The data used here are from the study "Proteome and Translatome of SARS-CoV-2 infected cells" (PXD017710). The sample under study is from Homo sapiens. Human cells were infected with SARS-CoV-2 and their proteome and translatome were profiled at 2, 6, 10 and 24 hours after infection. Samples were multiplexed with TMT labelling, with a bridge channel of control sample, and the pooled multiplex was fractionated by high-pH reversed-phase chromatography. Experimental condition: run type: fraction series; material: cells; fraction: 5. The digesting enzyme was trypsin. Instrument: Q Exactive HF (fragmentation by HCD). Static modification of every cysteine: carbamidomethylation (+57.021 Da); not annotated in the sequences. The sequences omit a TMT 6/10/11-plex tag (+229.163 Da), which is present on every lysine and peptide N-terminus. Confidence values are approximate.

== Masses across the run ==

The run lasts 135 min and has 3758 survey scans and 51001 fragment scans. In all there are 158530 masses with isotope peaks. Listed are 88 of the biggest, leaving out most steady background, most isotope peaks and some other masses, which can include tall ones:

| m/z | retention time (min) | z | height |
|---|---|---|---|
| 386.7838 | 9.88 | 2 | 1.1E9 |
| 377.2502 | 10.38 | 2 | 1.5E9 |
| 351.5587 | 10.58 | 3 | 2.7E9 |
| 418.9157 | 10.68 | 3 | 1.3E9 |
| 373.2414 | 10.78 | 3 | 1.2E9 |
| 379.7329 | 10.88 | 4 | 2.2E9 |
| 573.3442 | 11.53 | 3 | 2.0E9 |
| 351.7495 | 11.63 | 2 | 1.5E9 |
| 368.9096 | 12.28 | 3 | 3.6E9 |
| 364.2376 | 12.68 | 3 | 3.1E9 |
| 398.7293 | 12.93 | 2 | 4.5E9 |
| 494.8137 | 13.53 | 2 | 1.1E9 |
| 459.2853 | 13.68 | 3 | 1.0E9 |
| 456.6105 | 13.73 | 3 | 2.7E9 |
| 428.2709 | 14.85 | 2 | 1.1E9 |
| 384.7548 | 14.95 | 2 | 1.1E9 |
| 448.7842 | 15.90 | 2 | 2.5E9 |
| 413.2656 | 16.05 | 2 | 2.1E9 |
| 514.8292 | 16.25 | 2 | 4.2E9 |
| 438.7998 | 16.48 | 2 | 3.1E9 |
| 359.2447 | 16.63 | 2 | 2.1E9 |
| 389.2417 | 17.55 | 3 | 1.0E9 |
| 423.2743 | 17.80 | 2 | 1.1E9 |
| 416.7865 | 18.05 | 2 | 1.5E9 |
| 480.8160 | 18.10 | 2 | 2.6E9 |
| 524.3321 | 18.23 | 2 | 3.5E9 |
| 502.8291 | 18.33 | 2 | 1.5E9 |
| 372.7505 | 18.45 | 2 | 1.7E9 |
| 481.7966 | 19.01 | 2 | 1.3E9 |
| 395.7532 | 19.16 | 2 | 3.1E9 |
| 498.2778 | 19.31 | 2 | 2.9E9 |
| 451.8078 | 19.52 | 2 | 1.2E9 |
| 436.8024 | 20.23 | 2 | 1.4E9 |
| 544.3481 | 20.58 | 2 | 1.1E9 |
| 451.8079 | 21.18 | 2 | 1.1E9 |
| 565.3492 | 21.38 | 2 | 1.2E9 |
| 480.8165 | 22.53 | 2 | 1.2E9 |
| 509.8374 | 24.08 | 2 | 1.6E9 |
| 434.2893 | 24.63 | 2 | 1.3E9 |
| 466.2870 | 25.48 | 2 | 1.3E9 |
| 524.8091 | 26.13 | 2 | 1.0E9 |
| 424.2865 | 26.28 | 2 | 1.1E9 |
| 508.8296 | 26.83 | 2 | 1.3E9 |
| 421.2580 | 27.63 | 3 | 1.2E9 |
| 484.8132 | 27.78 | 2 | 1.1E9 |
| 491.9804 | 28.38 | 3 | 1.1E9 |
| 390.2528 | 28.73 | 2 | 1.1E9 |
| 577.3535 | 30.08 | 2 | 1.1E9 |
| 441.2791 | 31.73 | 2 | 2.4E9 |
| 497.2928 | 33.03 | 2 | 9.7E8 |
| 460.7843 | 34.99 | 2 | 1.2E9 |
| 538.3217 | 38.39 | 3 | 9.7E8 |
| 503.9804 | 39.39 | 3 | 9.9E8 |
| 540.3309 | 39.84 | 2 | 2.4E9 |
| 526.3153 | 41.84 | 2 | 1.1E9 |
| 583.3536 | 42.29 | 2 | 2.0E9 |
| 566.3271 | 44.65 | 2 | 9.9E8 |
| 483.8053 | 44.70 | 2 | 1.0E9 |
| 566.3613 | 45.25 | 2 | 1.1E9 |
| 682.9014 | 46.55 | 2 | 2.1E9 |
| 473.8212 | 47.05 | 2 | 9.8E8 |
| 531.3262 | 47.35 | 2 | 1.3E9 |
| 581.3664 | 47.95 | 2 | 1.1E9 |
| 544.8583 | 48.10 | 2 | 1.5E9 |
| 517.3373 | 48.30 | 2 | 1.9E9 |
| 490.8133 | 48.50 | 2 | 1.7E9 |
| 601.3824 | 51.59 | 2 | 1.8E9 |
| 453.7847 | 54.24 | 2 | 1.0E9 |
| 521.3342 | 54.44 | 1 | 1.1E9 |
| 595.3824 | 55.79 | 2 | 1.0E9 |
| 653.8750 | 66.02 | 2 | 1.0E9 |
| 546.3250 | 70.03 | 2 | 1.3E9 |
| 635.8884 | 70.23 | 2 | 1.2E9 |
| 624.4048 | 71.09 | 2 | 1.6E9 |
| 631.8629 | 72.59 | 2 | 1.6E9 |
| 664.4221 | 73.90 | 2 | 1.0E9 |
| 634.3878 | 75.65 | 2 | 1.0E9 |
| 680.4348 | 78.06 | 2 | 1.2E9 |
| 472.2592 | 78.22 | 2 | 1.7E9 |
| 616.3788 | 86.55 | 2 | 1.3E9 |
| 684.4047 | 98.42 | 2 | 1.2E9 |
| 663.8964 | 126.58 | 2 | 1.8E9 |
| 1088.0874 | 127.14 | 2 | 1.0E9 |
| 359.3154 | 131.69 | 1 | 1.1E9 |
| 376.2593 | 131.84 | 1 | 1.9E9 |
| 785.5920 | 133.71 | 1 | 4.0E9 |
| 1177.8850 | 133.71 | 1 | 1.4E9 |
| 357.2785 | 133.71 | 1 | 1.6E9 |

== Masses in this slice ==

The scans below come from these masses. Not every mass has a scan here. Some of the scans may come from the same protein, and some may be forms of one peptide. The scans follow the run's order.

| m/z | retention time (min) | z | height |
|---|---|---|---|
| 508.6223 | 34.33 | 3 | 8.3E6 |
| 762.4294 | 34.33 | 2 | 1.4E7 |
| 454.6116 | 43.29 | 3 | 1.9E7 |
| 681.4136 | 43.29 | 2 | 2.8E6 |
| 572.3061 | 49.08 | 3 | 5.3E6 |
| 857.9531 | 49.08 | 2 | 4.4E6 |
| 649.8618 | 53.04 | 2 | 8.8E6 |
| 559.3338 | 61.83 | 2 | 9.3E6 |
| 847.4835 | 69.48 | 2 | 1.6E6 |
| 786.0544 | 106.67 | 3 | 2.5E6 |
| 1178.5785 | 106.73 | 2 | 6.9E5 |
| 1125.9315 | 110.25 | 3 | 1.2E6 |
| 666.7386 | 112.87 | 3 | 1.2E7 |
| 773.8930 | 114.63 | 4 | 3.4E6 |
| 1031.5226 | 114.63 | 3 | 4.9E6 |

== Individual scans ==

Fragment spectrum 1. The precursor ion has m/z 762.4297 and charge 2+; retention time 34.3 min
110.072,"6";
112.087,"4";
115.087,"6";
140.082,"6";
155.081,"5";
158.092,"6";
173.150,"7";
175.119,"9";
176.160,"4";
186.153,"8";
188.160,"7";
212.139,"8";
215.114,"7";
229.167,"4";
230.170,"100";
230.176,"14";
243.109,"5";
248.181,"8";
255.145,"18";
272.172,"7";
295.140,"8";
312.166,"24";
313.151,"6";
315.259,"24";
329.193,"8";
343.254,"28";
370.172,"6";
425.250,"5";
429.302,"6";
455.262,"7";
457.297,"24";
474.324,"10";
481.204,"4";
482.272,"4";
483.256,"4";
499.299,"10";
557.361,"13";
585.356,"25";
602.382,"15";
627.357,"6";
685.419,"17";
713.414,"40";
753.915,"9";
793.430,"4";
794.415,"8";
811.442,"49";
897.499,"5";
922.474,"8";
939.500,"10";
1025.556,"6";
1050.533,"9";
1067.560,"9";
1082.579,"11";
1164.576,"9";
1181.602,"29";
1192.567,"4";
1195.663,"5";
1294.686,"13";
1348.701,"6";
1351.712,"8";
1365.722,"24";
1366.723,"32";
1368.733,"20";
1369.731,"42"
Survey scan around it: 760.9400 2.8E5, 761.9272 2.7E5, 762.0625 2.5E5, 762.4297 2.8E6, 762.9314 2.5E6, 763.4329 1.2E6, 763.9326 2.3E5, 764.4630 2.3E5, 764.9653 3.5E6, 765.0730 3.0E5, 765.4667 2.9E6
Suggested sequence: LNQQPSQGLGPR
How sure: 0.99
Protein: Guanine nucleotide-binding protein-like 1 (GNL1, P36915)
Fragment matches: immonium R-NH3 112.09 | int(GP) 155.08 | y1-NH3 158.09 | y1 175.12 | int(NQ-CO) 215.11 | tag ion 230.17 | int(NQ) 243.11 | y2-NH3 255.15 | y2 272.17 | int(QPS-H2O) 295.14 | y3-NH3 312.17 | int(QPS) 313.15 | a1 315.26 | y3 329.19 | b1 343.25 | int(PSQG) 370.17 | y4-NH3 425.25 | a2 429.30 | b2 457.30 | y5-NH3 482.27 | int(PSQGL) 483.26 | y5 499.30 | a3 557.36 | b3 585.36 | y6 627.36 | a4 685.42 | b4 713.41 | precursor-NH3++ 753.92 | y8-NH3 794.42 | y8 811.44 | b6 897.50 | y9-NH3 922.47 | y9 939.50 | b7 1025.56 | y10-NH3 1050.53 | y10 1067.56 | b8 1082.58 | y11-NH3 1164.58 | y11 1181.60 | b9 1195.66

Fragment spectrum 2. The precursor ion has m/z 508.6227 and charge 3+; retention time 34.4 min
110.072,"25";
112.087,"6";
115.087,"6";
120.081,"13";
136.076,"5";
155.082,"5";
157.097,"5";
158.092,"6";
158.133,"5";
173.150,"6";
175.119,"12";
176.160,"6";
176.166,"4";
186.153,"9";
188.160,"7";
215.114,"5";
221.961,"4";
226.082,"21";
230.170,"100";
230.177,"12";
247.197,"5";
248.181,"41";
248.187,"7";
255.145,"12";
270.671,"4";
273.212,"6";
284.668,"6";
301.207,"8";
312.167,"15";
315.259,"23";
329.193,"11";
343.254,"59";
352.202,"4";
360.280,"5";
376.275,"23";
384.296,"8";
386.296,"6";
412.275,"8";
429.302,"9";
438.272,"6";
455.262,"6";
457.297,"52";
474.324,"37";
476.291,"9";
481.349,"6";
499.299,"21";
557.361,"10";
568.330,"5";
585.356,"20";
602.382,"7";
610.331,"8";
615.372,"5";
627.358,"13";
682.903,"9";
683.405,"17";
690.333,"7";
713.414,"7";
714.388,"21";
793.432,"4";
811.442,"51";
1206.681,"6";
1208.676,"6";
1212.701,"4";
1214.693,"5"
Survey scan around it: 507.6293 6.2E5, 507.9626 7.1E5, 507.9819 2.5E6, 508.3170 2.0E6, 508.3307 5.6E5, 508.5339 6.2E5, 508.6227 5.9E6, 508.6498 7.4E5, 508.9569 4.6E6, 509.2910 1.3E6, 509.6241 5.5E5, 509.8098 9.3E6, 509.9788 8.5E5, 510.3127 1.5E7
Same neutral mass as scan 1, at another charge and at about the same time. Recurring here: that scan's b2, b3, b4, y1, y3, y5, y6 and y8.
Suggested sequence: LNQQPSQGLGPR
How sure: 0.99
Protein: Guanine nucleotide-binding protein-like 1 (GNL1, P36915)
Fragment matches: immonium R-NH3 112.09 | int(GP) 155.08 | y1-NH3 158.09 | y1 175.12 | tag ion 230.17 | y2-NH3 255.15 | y3-NH3 312.17 | a1 315.26 | y3 329.19 | b1 343.25 | a2 429.30 | b2 457.30 | y5 499.30 | a3 557.36 | b3-NH3 568.33 | b3 585.36 | y6-NH3 610.33 | y6 627.36 | b4 713.41 | y7 714.39 | y8 811.44

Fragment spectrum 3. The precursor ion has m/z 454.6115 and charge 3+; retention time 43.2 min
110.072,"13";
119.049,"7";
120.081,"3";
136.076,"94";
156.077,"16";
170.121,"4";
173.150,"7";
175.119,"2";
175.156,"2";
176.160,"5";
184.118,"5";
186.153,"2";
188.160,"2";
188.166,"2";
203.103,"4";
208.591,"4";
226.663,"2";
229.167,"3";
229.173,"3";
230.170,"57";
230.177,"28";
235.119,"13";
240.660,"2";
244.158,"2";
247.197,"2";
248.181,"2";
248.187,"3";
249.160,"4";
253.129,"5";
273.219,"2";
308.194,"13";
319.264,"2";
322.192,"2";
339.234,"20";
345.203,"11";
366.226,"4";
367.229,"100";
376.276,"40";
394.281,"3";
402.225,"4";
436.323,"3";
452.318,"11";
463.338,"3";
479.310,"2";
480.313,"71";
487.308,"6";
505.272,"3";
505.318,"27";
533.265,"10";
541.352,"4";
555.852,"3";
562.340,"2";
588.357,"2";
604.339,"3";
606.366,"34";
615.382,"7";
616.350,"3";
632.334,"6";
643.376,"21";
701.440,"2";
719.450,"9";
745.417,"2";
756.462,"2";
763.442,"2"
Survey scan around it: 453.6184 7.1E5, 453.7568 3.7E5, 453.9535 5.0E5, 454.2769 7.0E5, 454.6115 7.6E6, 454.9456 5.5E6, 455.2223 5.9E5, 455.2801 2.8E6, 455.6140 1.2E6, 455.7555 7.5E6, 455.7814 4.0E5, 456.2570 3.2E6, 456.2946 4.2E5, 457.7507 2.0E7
Suggested sequence: HLYLTEK
How sure: 0.99
Protein: E3 ubiquitin-protein ligase UBR4 (UBR4, Q5T4S7)
Fragment matches: immonium H 110.07 | immonium Y 136.08 | b1++ 184.12 | tag ion 230.17 | b2++ 240.66 | y2-H2O++ 244.16 | b3++ 322.19 | a1 339.23 | b1 367.23 | y1 376.28 | a2 452.32 | b2 480.31 | y2-H2O 487.31 | y2 505.32 | y3-H2O 588.36 | y3 606.37 | a3 615.38 | b3 643.38 | y4-H2O 701.44 | y4 719.45 | b4 756.46

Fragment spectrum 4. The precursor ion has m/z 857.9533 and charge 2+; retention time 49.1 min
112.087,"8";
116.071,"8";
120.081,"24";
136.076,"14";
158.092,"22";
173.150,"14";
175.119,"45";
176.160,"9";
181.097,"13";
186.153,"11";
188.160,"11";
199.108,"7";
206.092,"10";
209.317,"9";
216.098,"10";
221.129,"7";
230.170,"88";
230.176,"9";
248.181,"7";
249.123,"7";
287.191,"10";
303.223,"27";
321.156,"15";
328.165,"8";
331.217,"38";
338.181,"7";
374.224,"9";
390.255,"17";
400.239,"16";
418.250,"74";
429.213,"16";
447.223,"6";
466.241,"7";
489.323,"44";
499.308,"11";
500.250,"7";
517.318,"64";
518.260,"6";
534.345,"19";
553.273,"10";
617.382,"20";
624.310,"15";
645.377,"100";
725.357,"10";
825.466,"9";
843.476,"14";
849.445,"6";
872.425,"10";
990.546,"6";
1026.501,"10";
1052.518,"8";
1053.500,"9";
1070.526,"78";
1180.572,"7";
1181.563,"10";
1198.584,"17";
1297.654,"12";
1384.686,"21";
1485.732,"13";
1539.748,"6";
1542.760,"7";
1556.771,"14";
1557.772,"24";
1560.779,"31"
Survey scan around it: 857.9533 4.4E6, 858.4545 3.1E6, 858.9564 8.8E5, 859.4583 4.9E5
Suggested sequence: TSVQPTFTASQYR
How sure: 0.99
Protein: E3 ubiquitin-protein ligase UBR4 (UBR4, Q5T4S7)
Fragment matches: immonium R-NH3 112.09 | immonium F 120.08 | immonium Y 136.08 | y1-NH3 158.09 | y1 175.12 | int(PT-H2O) 181.10 | int(PT) 199.11 | int(SQ) 216.10 | int(TF-CO) 221.13 | tag ion 230.17 | int(TF) 249.12 | a1 303.22 | y2-NH3 321.16 | b1 331.22 | y2 338.18 | a2 390.26 | b2-H2O 400.24 | b2 418.25 | int(PTFT) 447.22 | y3 466.24 | a3 489.32 | b3-H2O 499.31 | b3 517.32 | int(PTFTA) 518.26 | y4 553.27 | a4 617.38 | y5 624.31 | b4 645.38 | y6 725.36 | b6-H2O 825.47 | b6 843.48 | precursor-NH3++ 849.45 | y7 872.43 | b7 990.55 | y9-H2O 1052.52 | y9-NH3 1053.50 | y9 1070.53 | y10-H2O 1180.57 | y10-NH3 1181.56 | y10 1198.58 | y11 1297.65 | y12 1384.69

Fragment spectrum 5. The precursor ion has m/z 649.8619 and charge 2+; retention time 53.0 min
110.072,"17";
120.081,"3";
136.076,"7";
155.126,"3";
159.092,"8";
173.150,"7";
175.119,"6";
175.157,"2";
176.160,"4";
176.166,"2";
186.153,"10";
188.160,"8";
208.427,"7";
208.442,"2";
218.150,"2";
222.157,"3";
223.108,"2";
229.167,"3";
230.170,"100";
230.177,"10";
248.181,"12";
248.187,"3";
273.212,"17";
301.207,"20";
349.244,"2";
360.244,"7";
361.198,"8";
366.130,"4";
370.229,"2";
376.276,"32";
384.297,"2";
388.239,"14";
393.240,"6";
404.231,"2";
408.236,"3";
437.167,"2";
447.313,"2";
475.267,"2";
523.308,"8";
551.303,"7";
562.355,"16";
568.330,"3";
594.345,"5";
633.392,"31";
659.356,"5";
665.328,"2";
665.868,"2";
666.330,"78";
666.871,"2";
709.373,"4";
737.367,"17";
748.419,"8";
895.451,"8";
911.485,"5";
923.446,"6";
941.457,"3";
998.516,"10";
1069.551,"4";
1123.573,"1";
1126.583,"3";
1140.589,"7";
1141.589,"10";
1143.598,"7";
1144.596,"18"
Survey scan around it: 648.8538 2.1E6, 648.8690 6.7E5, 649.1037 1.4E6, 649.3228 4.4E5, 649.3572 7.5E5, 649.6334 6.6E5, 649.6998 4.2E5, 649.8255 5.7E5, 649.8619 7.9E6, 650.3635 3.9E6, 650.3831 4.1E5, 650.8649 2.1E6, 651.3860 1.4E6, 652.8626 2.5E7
Suggested sequence: ASYDAWK
How sure: 0.99
Protein: E3 ubiquitin-protein ligase UBR4 (UBR4, Q5T4S7)
Fragment matches: immonium Y 136.08 | immonium W 159.09 | tag ion 230.17 | a1 273.21 | b1 301.21 | a2 360.24 | int(SYD) 366.13 | b2-H2O 370.23 | y1 376.28 | b2 388.24 | int(SYDA) 437.17 | a3 523.31 | b3 551.30 | y2 562.36 | y3 633.39 | b4 666.33 | a5 709.37 | b5 737.37 | y4 748.42 | a6 895.45 | y5 911.49 | b6 923.45 | y6 998.52

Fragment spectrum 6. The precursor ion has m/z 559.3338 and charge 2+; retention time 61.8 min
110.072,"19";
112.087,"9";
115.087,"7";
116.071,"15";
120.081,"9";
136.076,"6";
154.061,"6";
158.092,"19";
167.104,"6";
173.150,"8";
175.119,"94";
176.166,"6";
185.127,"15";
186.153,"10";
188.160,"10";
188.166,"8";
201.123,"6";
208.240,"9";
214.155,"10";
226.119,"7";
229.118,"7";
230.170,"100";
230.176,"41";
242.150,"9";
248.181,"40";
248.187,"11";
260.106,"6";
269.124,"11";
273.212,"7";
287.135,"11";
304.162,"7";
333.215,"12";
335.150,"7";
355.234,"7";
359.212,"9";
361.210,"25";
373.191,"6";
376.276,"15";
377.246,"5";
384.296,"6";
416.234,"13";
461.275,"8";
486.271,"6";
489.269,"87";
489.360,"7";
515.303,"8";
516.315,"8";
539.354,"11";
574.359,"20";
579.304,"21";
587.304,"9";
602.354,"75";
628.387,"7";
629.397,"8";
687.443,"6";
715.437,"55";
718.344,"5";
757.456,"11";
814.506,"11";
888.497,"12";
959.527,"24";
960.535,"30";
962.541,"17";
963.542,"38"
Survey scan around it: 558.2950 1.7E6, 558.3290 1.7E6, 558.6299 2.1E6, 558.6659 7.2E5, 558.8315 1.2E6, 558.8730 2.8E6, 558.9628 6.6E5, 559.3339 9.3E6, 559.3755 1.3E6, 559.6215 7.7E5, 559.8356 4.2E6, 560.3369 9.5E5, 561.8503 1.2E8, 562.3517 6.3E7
Suggested sequence: MQILVER
How sure: 0.99
Protein: E3 ubiquitin-protein ligase UBR4 (UBR4, Q5T4S7)
Fragment matches: immonium R-NH3 112.09 | y1-NH3 158.09 | y1 175.12 | int(VE-CO) 201.12 | int(QI-CO) 214.16 | int(VE) 229.12 | tag ion 230.17 | int(QI) 242.15 | y2-NH3 287.14 | y2 304.16 | a1 333.22 | int(QIL) 355.23 | b1 361.21 | a2 461.28 | b2 489.27 | y4 516.32 | a3 574.36 | b3 602.35 | y5 629.40 | a4 687.44 | b4 715.44 | y6 757.46 | b5 814.51

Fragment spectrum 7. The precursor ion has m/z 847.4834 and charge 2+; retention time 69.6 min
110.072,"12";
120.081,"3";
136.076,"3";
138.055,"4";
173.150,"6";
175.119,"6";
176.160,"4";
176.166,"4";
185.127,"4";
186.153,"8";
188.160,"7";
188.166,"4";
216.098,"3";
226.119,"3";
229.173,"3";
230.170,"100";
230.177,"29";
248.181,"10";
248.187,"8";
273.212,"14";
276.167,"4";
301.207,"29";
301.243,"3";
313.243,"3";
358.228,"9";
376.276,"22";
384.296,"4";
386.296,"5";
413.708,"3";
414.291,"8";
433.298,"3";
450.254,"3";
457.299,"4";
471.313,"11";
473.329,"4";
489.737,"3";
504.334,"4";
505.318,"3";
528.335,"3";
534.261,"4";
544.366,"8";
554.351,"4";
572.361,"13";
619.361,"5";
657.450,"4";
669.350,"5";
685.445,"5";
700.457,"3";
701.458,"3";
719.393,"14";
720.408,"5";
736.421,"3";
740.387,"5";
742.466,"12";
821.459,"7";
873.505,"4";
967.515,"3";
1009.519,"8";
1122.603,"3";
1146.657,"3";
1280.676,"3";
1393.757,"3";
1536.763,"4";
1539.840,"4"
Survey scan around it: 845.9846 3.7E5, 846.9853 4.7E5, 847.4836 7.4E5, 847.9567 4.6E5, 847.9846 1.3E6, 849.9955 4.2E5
Suggested sequence: ALGTLGMTTNEK
How sure: 0.99
Protein: E3 ubiquitin-protein ligase UBR4 (UBR4, Q5T4S7)
Fragment matches: tag ion 230.17 | a1 273.21 | b1 301.21 | y1 376.28 | a2 386.30 | b2 414.29 | b3 471.31 | y2 505.32 | a4 544.37 | b4-H2O 554.35 | b4 572.36 | y3 619.36 | a5 657.45 | b5 685.45 | y4 720.41 | b6 742.47 | y5 821.46 | b7 873.51 | y7 1009.52 | y8 1122.60 | y10 1280.68 | y11 1393.76

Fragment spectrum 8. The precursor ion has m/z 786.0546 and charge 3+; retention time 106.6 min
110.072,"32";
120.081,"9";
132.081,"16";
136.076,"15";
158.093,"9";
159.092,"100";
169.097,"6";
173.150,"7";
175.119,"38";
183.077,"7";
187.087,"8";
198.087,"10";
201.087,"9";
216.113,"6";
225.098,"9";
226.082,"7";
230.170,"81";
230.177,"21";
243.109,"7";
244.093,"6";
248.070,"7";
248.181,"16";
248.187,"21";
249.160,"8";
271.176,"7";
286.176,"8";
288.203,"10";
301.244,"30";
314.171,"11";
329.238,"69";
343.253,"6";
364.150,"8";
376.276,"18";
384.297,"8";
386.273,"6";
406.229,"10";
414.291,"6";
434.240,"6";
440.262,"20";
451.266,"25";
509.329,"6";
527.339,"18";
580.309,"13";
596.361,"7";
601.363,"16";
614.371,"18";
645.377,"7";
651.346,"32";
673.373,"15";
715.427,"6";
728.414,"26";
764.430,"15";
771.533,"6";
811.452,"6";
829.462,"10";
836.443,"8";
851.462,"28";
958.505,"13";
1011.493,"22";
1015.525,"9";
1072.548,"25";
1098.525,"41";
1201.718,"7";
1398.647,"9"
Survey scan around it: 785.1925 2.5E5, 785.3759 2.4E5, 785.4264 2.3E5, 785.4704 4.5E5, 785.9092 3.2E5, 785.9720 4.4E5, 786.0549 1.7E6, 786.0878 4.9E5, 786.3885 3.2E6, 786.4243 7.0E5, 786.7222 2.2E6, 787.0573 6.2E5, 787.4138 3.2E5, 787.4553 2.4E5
Suggested sequence: VPTSNTEGGWSCSLAEYIR
How sure: 0.99
Protein: E3 ubiquitin-protein ligase UBR4 (UBR4, Q5T4S7)
Fragment matches: immonium Y 136.08 | y1-NH3 158.09 | immonium W 159.09 | y1 175.12 | int(AE-H2O) 183.08 | int(AE) 201.09 | int(EGG-H2O) 226.08 | tag ion 230.17 | int(EGG) 244.09 | int(SC) 248.07 | y2-NH3 271.18 | y2 288.20 | a1 301.24 | int(LAE) 314.17 | b1 329.24 | int(AEY) 364.15 | y3-NH3 434.24 | y3 451.27 | b3-H2O 509.33 | b3 527.34 | y4 580.31 | b4-H2O 596.36 | b4 614.37 | y5 651.35 | b5 728.41 | y6 764.43 | b6-H2O 811.45 | b6 829.46 | y7 851.46 | b7 958.51 | y8 1011.49 | b8 1015.53 | b9 1072.55 | y9 1098.53 | y12 1398.65

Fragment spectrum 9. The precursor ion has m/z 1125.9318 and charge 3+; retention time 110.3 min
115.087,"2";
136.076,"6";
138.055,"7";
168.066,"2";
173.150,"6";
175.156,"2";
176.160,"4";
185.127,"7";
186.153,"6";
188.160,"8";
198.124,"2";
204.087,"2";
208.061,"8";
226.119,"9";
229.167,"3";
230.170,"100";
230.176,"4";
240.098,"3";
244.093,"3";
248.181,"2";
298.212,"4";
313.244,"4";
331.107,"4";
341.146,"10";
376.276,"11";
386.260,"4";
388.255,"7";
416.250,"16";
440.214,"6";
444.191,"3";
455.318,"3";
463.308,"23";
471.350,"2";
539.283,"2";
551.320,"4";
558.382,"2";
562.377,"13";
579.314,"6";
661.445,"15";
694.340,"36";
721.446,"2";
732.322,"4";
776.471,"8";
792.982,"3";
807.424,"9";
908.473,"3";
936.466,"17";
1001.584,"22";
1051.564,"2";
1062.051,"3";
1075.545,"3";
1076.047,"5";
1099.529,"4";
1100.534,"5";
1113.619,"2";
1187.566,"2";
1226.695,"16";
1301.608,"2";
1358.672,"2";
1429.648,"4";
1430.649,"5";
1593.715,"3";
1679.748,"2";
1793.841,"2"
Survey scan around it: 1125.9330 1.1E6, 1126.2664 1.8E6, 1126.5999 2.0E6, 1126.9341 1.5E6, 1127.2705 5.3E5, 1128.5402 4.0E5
Suggested sequence: WYDLEYSNEYSLKPQPQDVVSK
How sure: 0.99
Protein: CCAAT/enhancer-binding protein zeta (CEBPZ, Q03701)
Fragment matches: immonium Y 136.08 | int(PQ-CO) 198.12 | int(PQ) 226.12 | tag ion 230.17 | int(NE) 244.09 | int(PQD) 341.15 | y1 376.28 | a1 388.26 | b1 416.25 | int(PQDV) 440.21 | int(KP) 455.32 | y2 463.31 | int(LK) 471.35 | int(PQDVV) 539.28 | a2 551.32 | int(SLK) 558.38 | y3 562.38 | b2 579.31 | y4 661.45 | b3 694.34 | int(YSLK) 721.45 | y5 776.47 | b4 807.42 | a5 908.47 | b5 936.47 | y7 1001.58 | b13++ 1075.55 | b13++ iso1 1076.05 | b6 1099.53 | b6 iso1 1100.53 | y9 1226.70 | b9 1429.65 | b9 iso1 1430.65 | b11 1679.75

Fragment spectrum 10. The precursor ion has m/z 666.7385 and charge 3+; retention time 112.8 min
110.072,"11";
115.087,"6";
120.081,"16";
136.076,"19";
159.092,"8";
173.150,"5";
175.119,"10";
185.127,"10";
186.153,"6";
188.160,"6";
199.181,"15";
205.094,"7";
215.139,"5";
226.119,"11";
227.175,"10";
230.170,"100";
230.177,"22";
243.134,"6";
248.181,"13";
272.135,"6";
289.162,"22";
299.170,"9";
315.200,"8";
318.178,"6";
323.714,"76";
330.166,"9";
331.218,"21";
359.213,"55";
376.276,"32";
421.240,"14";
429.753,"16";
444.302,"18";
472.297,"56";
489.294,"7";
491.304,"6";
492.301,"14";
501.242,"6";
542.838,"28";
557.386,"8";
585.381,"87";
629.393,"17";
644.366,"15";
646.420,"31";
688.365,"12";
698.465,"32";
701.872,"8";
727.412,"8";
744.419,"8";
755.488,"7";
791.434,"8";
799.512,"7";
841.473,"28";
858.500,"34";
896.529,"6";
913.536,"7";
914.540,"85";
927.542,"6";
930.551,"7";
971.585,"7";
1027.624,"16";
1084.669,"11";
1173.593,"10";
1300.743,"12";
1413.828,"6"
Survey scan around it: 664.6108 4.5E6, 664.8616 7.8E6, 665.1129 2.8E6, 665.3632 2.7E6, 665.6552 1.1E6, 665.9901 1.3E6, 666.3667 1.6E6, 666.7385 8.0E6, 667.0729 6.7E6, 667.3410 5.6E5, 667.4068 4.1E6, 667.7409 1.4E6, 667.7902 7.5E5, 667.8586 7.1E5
Suggested sequence: ELLITDLLPDNRK
How sure: 0.99
Protein: CCAAT/enhancer-binding protein zeta (CEBPZ, Q03701)
Fragment matches: int(LL-CO) 199.18 | int(IT) 215.14 | int(LL) 227.18 | tag ion 230.17 | y3-NH3++ 315.20 | y3++ 323.71 | int(ITD) 330.17 | a1 331.22 | b1 359.21 | y1 376.28 | y5-NH3++ 421.24 | y5++ 429.75 | a2 444.30 | b2 472.30 | y7++ 542.84 | a3 557.39 | b3 585.38 | y3-NH3 629.39 | y3 646.42 | b4 698.47 | y4-NH3 744.42 | b5 799.51 | y5-NH3 841.47 | y5 858.50 | b6-H2O 896.53 | b6 914.54 | y6 971.59 | b7 1027.62 | y7 1084.67 | y9 1300.74 | y10 1413.83

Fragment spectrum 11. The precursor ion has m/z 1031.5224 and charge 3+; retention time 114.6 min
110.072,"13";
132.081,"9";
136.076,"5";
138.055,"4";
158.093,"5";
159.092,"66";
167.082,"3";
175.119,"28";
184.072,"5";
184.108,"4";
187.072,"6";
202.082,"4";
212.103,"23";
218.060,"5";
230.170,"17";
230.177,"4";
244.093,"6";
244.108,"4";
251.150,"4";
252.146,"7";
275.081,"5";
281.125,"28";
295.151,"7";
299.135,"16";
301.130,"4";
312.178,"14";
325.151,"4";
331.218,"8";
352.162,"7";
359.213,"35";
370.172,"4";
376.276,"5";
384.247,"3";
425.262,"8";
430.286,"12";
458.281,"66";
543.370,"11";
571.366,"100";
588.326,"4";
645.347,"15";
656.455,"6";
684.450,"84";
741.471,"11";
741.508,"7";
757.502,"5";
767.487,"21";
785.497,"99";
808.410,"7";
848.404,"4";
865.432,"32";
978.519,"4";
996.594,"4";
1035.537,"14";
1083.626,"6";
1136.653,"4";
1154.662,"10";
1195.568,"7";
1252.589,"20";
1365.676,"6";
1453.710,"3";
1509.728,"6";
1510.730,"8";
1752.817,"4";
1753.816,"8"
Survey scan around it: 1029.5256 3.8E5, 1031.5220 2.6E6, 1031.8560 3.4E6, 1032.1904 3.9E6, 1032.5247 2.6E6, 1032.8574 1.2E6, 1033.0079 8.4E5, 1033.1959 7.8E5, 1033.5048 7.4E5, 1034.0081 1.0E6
Suggested sequence: EVIITPNSAWGGEGSLGCGIGYGYLHR
How sure: 0.99
Protein: Golgi reassembly-stacking protein 2 (GORASP2, Q9H8Y8)
Fragment matches: immonium H 110.07 | immonium Y 136.08 | y1-NH3 158.09 | immonium W 159.09 | y1 175.12 | int(NS-H2O) 184.07 | int(PN-CO) 184.11 | int(GE) 187.07 | int(NS) 202.08 | int(PN) 212.10 | int(GC) 218.06 | tag ion 230.17 | int(GGE) 244.09 | int(WG) 244.11 | int(LH) 251.15 | int(GCG) 275.08 | int(PNS-H2O) 281.13 | y2-NH3 295.15 | int(PNS) 299.14 | int(WGG) 301.13 | y2 312.18 | a1 331.22 | b1 359.21 | int(PNSA) 370.17 | y3 425.26 | a2 430.29 | b2 458.28 | a3 543.37 | b3 571.37 | y4 588.33 | y5 645.35 | a4 656.46 | b4 684.45 | a5 757.50 | b5-H2O 767.49 | b5 785.50 | y6 808.41 | y16++ 848.40 | y7 865.43 | y8 978.52 | b7 996.59 | y9 1035.54 | b8 1083.63 | b9-H2O 1136.65 | b9 1154.66 | y10 1195.57 | y11 1252.59 | y12 1365.68 | y14 1509.73 | y14 iso1 1510.73 | y17 1752.82 | y17 iso1 1753.82

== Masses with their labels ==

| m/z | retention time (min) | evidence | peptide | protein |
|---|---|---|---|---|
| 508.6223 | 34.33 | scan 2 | LNQQPSQGLGPR | GNL1 |
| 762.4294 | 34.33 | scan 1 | LNQQPSQGLGPR | GNL1 |
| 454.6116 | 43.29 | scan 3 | HLYLTEK | UBR4 |
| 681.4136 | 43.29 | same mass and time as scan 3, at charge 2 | HLYLTEK | UBR4 |
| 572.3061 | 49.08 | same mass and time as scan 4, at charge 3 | TSVQPTFTASQYR | UBR4 |
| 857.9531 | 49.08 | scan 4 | TSVQPTFTASQYR | UBR4 |
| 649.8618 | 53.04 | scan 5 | ASYDAWK | UBR4 |
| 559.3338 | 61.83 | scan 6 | MQILVER | UBR4 |
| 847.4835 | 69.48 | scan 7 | ALGTLGMTTNEK | UBR4 |
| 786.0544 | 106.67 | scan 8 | VPTSNTEGGWSCSLAEYIR | UBR4 |
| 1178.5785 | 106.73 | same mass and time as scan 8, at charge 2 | VPTSNTEGGWSCSLAEYIR | UBR4 |
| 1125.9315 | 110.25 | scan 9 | WYDLEYSNEYSLKPQPQDVVSK | CEBPZ |
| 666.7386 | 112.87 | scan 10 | ELLITDLLPDNRK | CEBPZ |
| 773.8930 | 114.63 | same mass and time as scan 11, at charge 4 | EVIITPNSAWGGEGSLGCGIGYGYLHR | GORASP2 |
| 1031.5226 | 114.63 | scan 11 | EVIITPNSAWGGEGSLGCGIGYGYLHR | GORASP2 |

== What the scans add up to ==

- Scans 3, 4, 5, 6, 7 and 8: 6 peptides of E3 ubiquitin-protein ligase UBR4 (UBR4, Q5T4S7). These scans cover residues 3845-3857, 4066-4072, 4094-4100, 4631-4637, 4803-4814 and 5110-5128 of its 5183 residues.
- Scans 9 and 10: 2 peptides of CCAAT/enhancer-binding protein zeta (CEBPZ, Q03701). These scans cover residues 183-204 and 291-303 of its 1054 residues.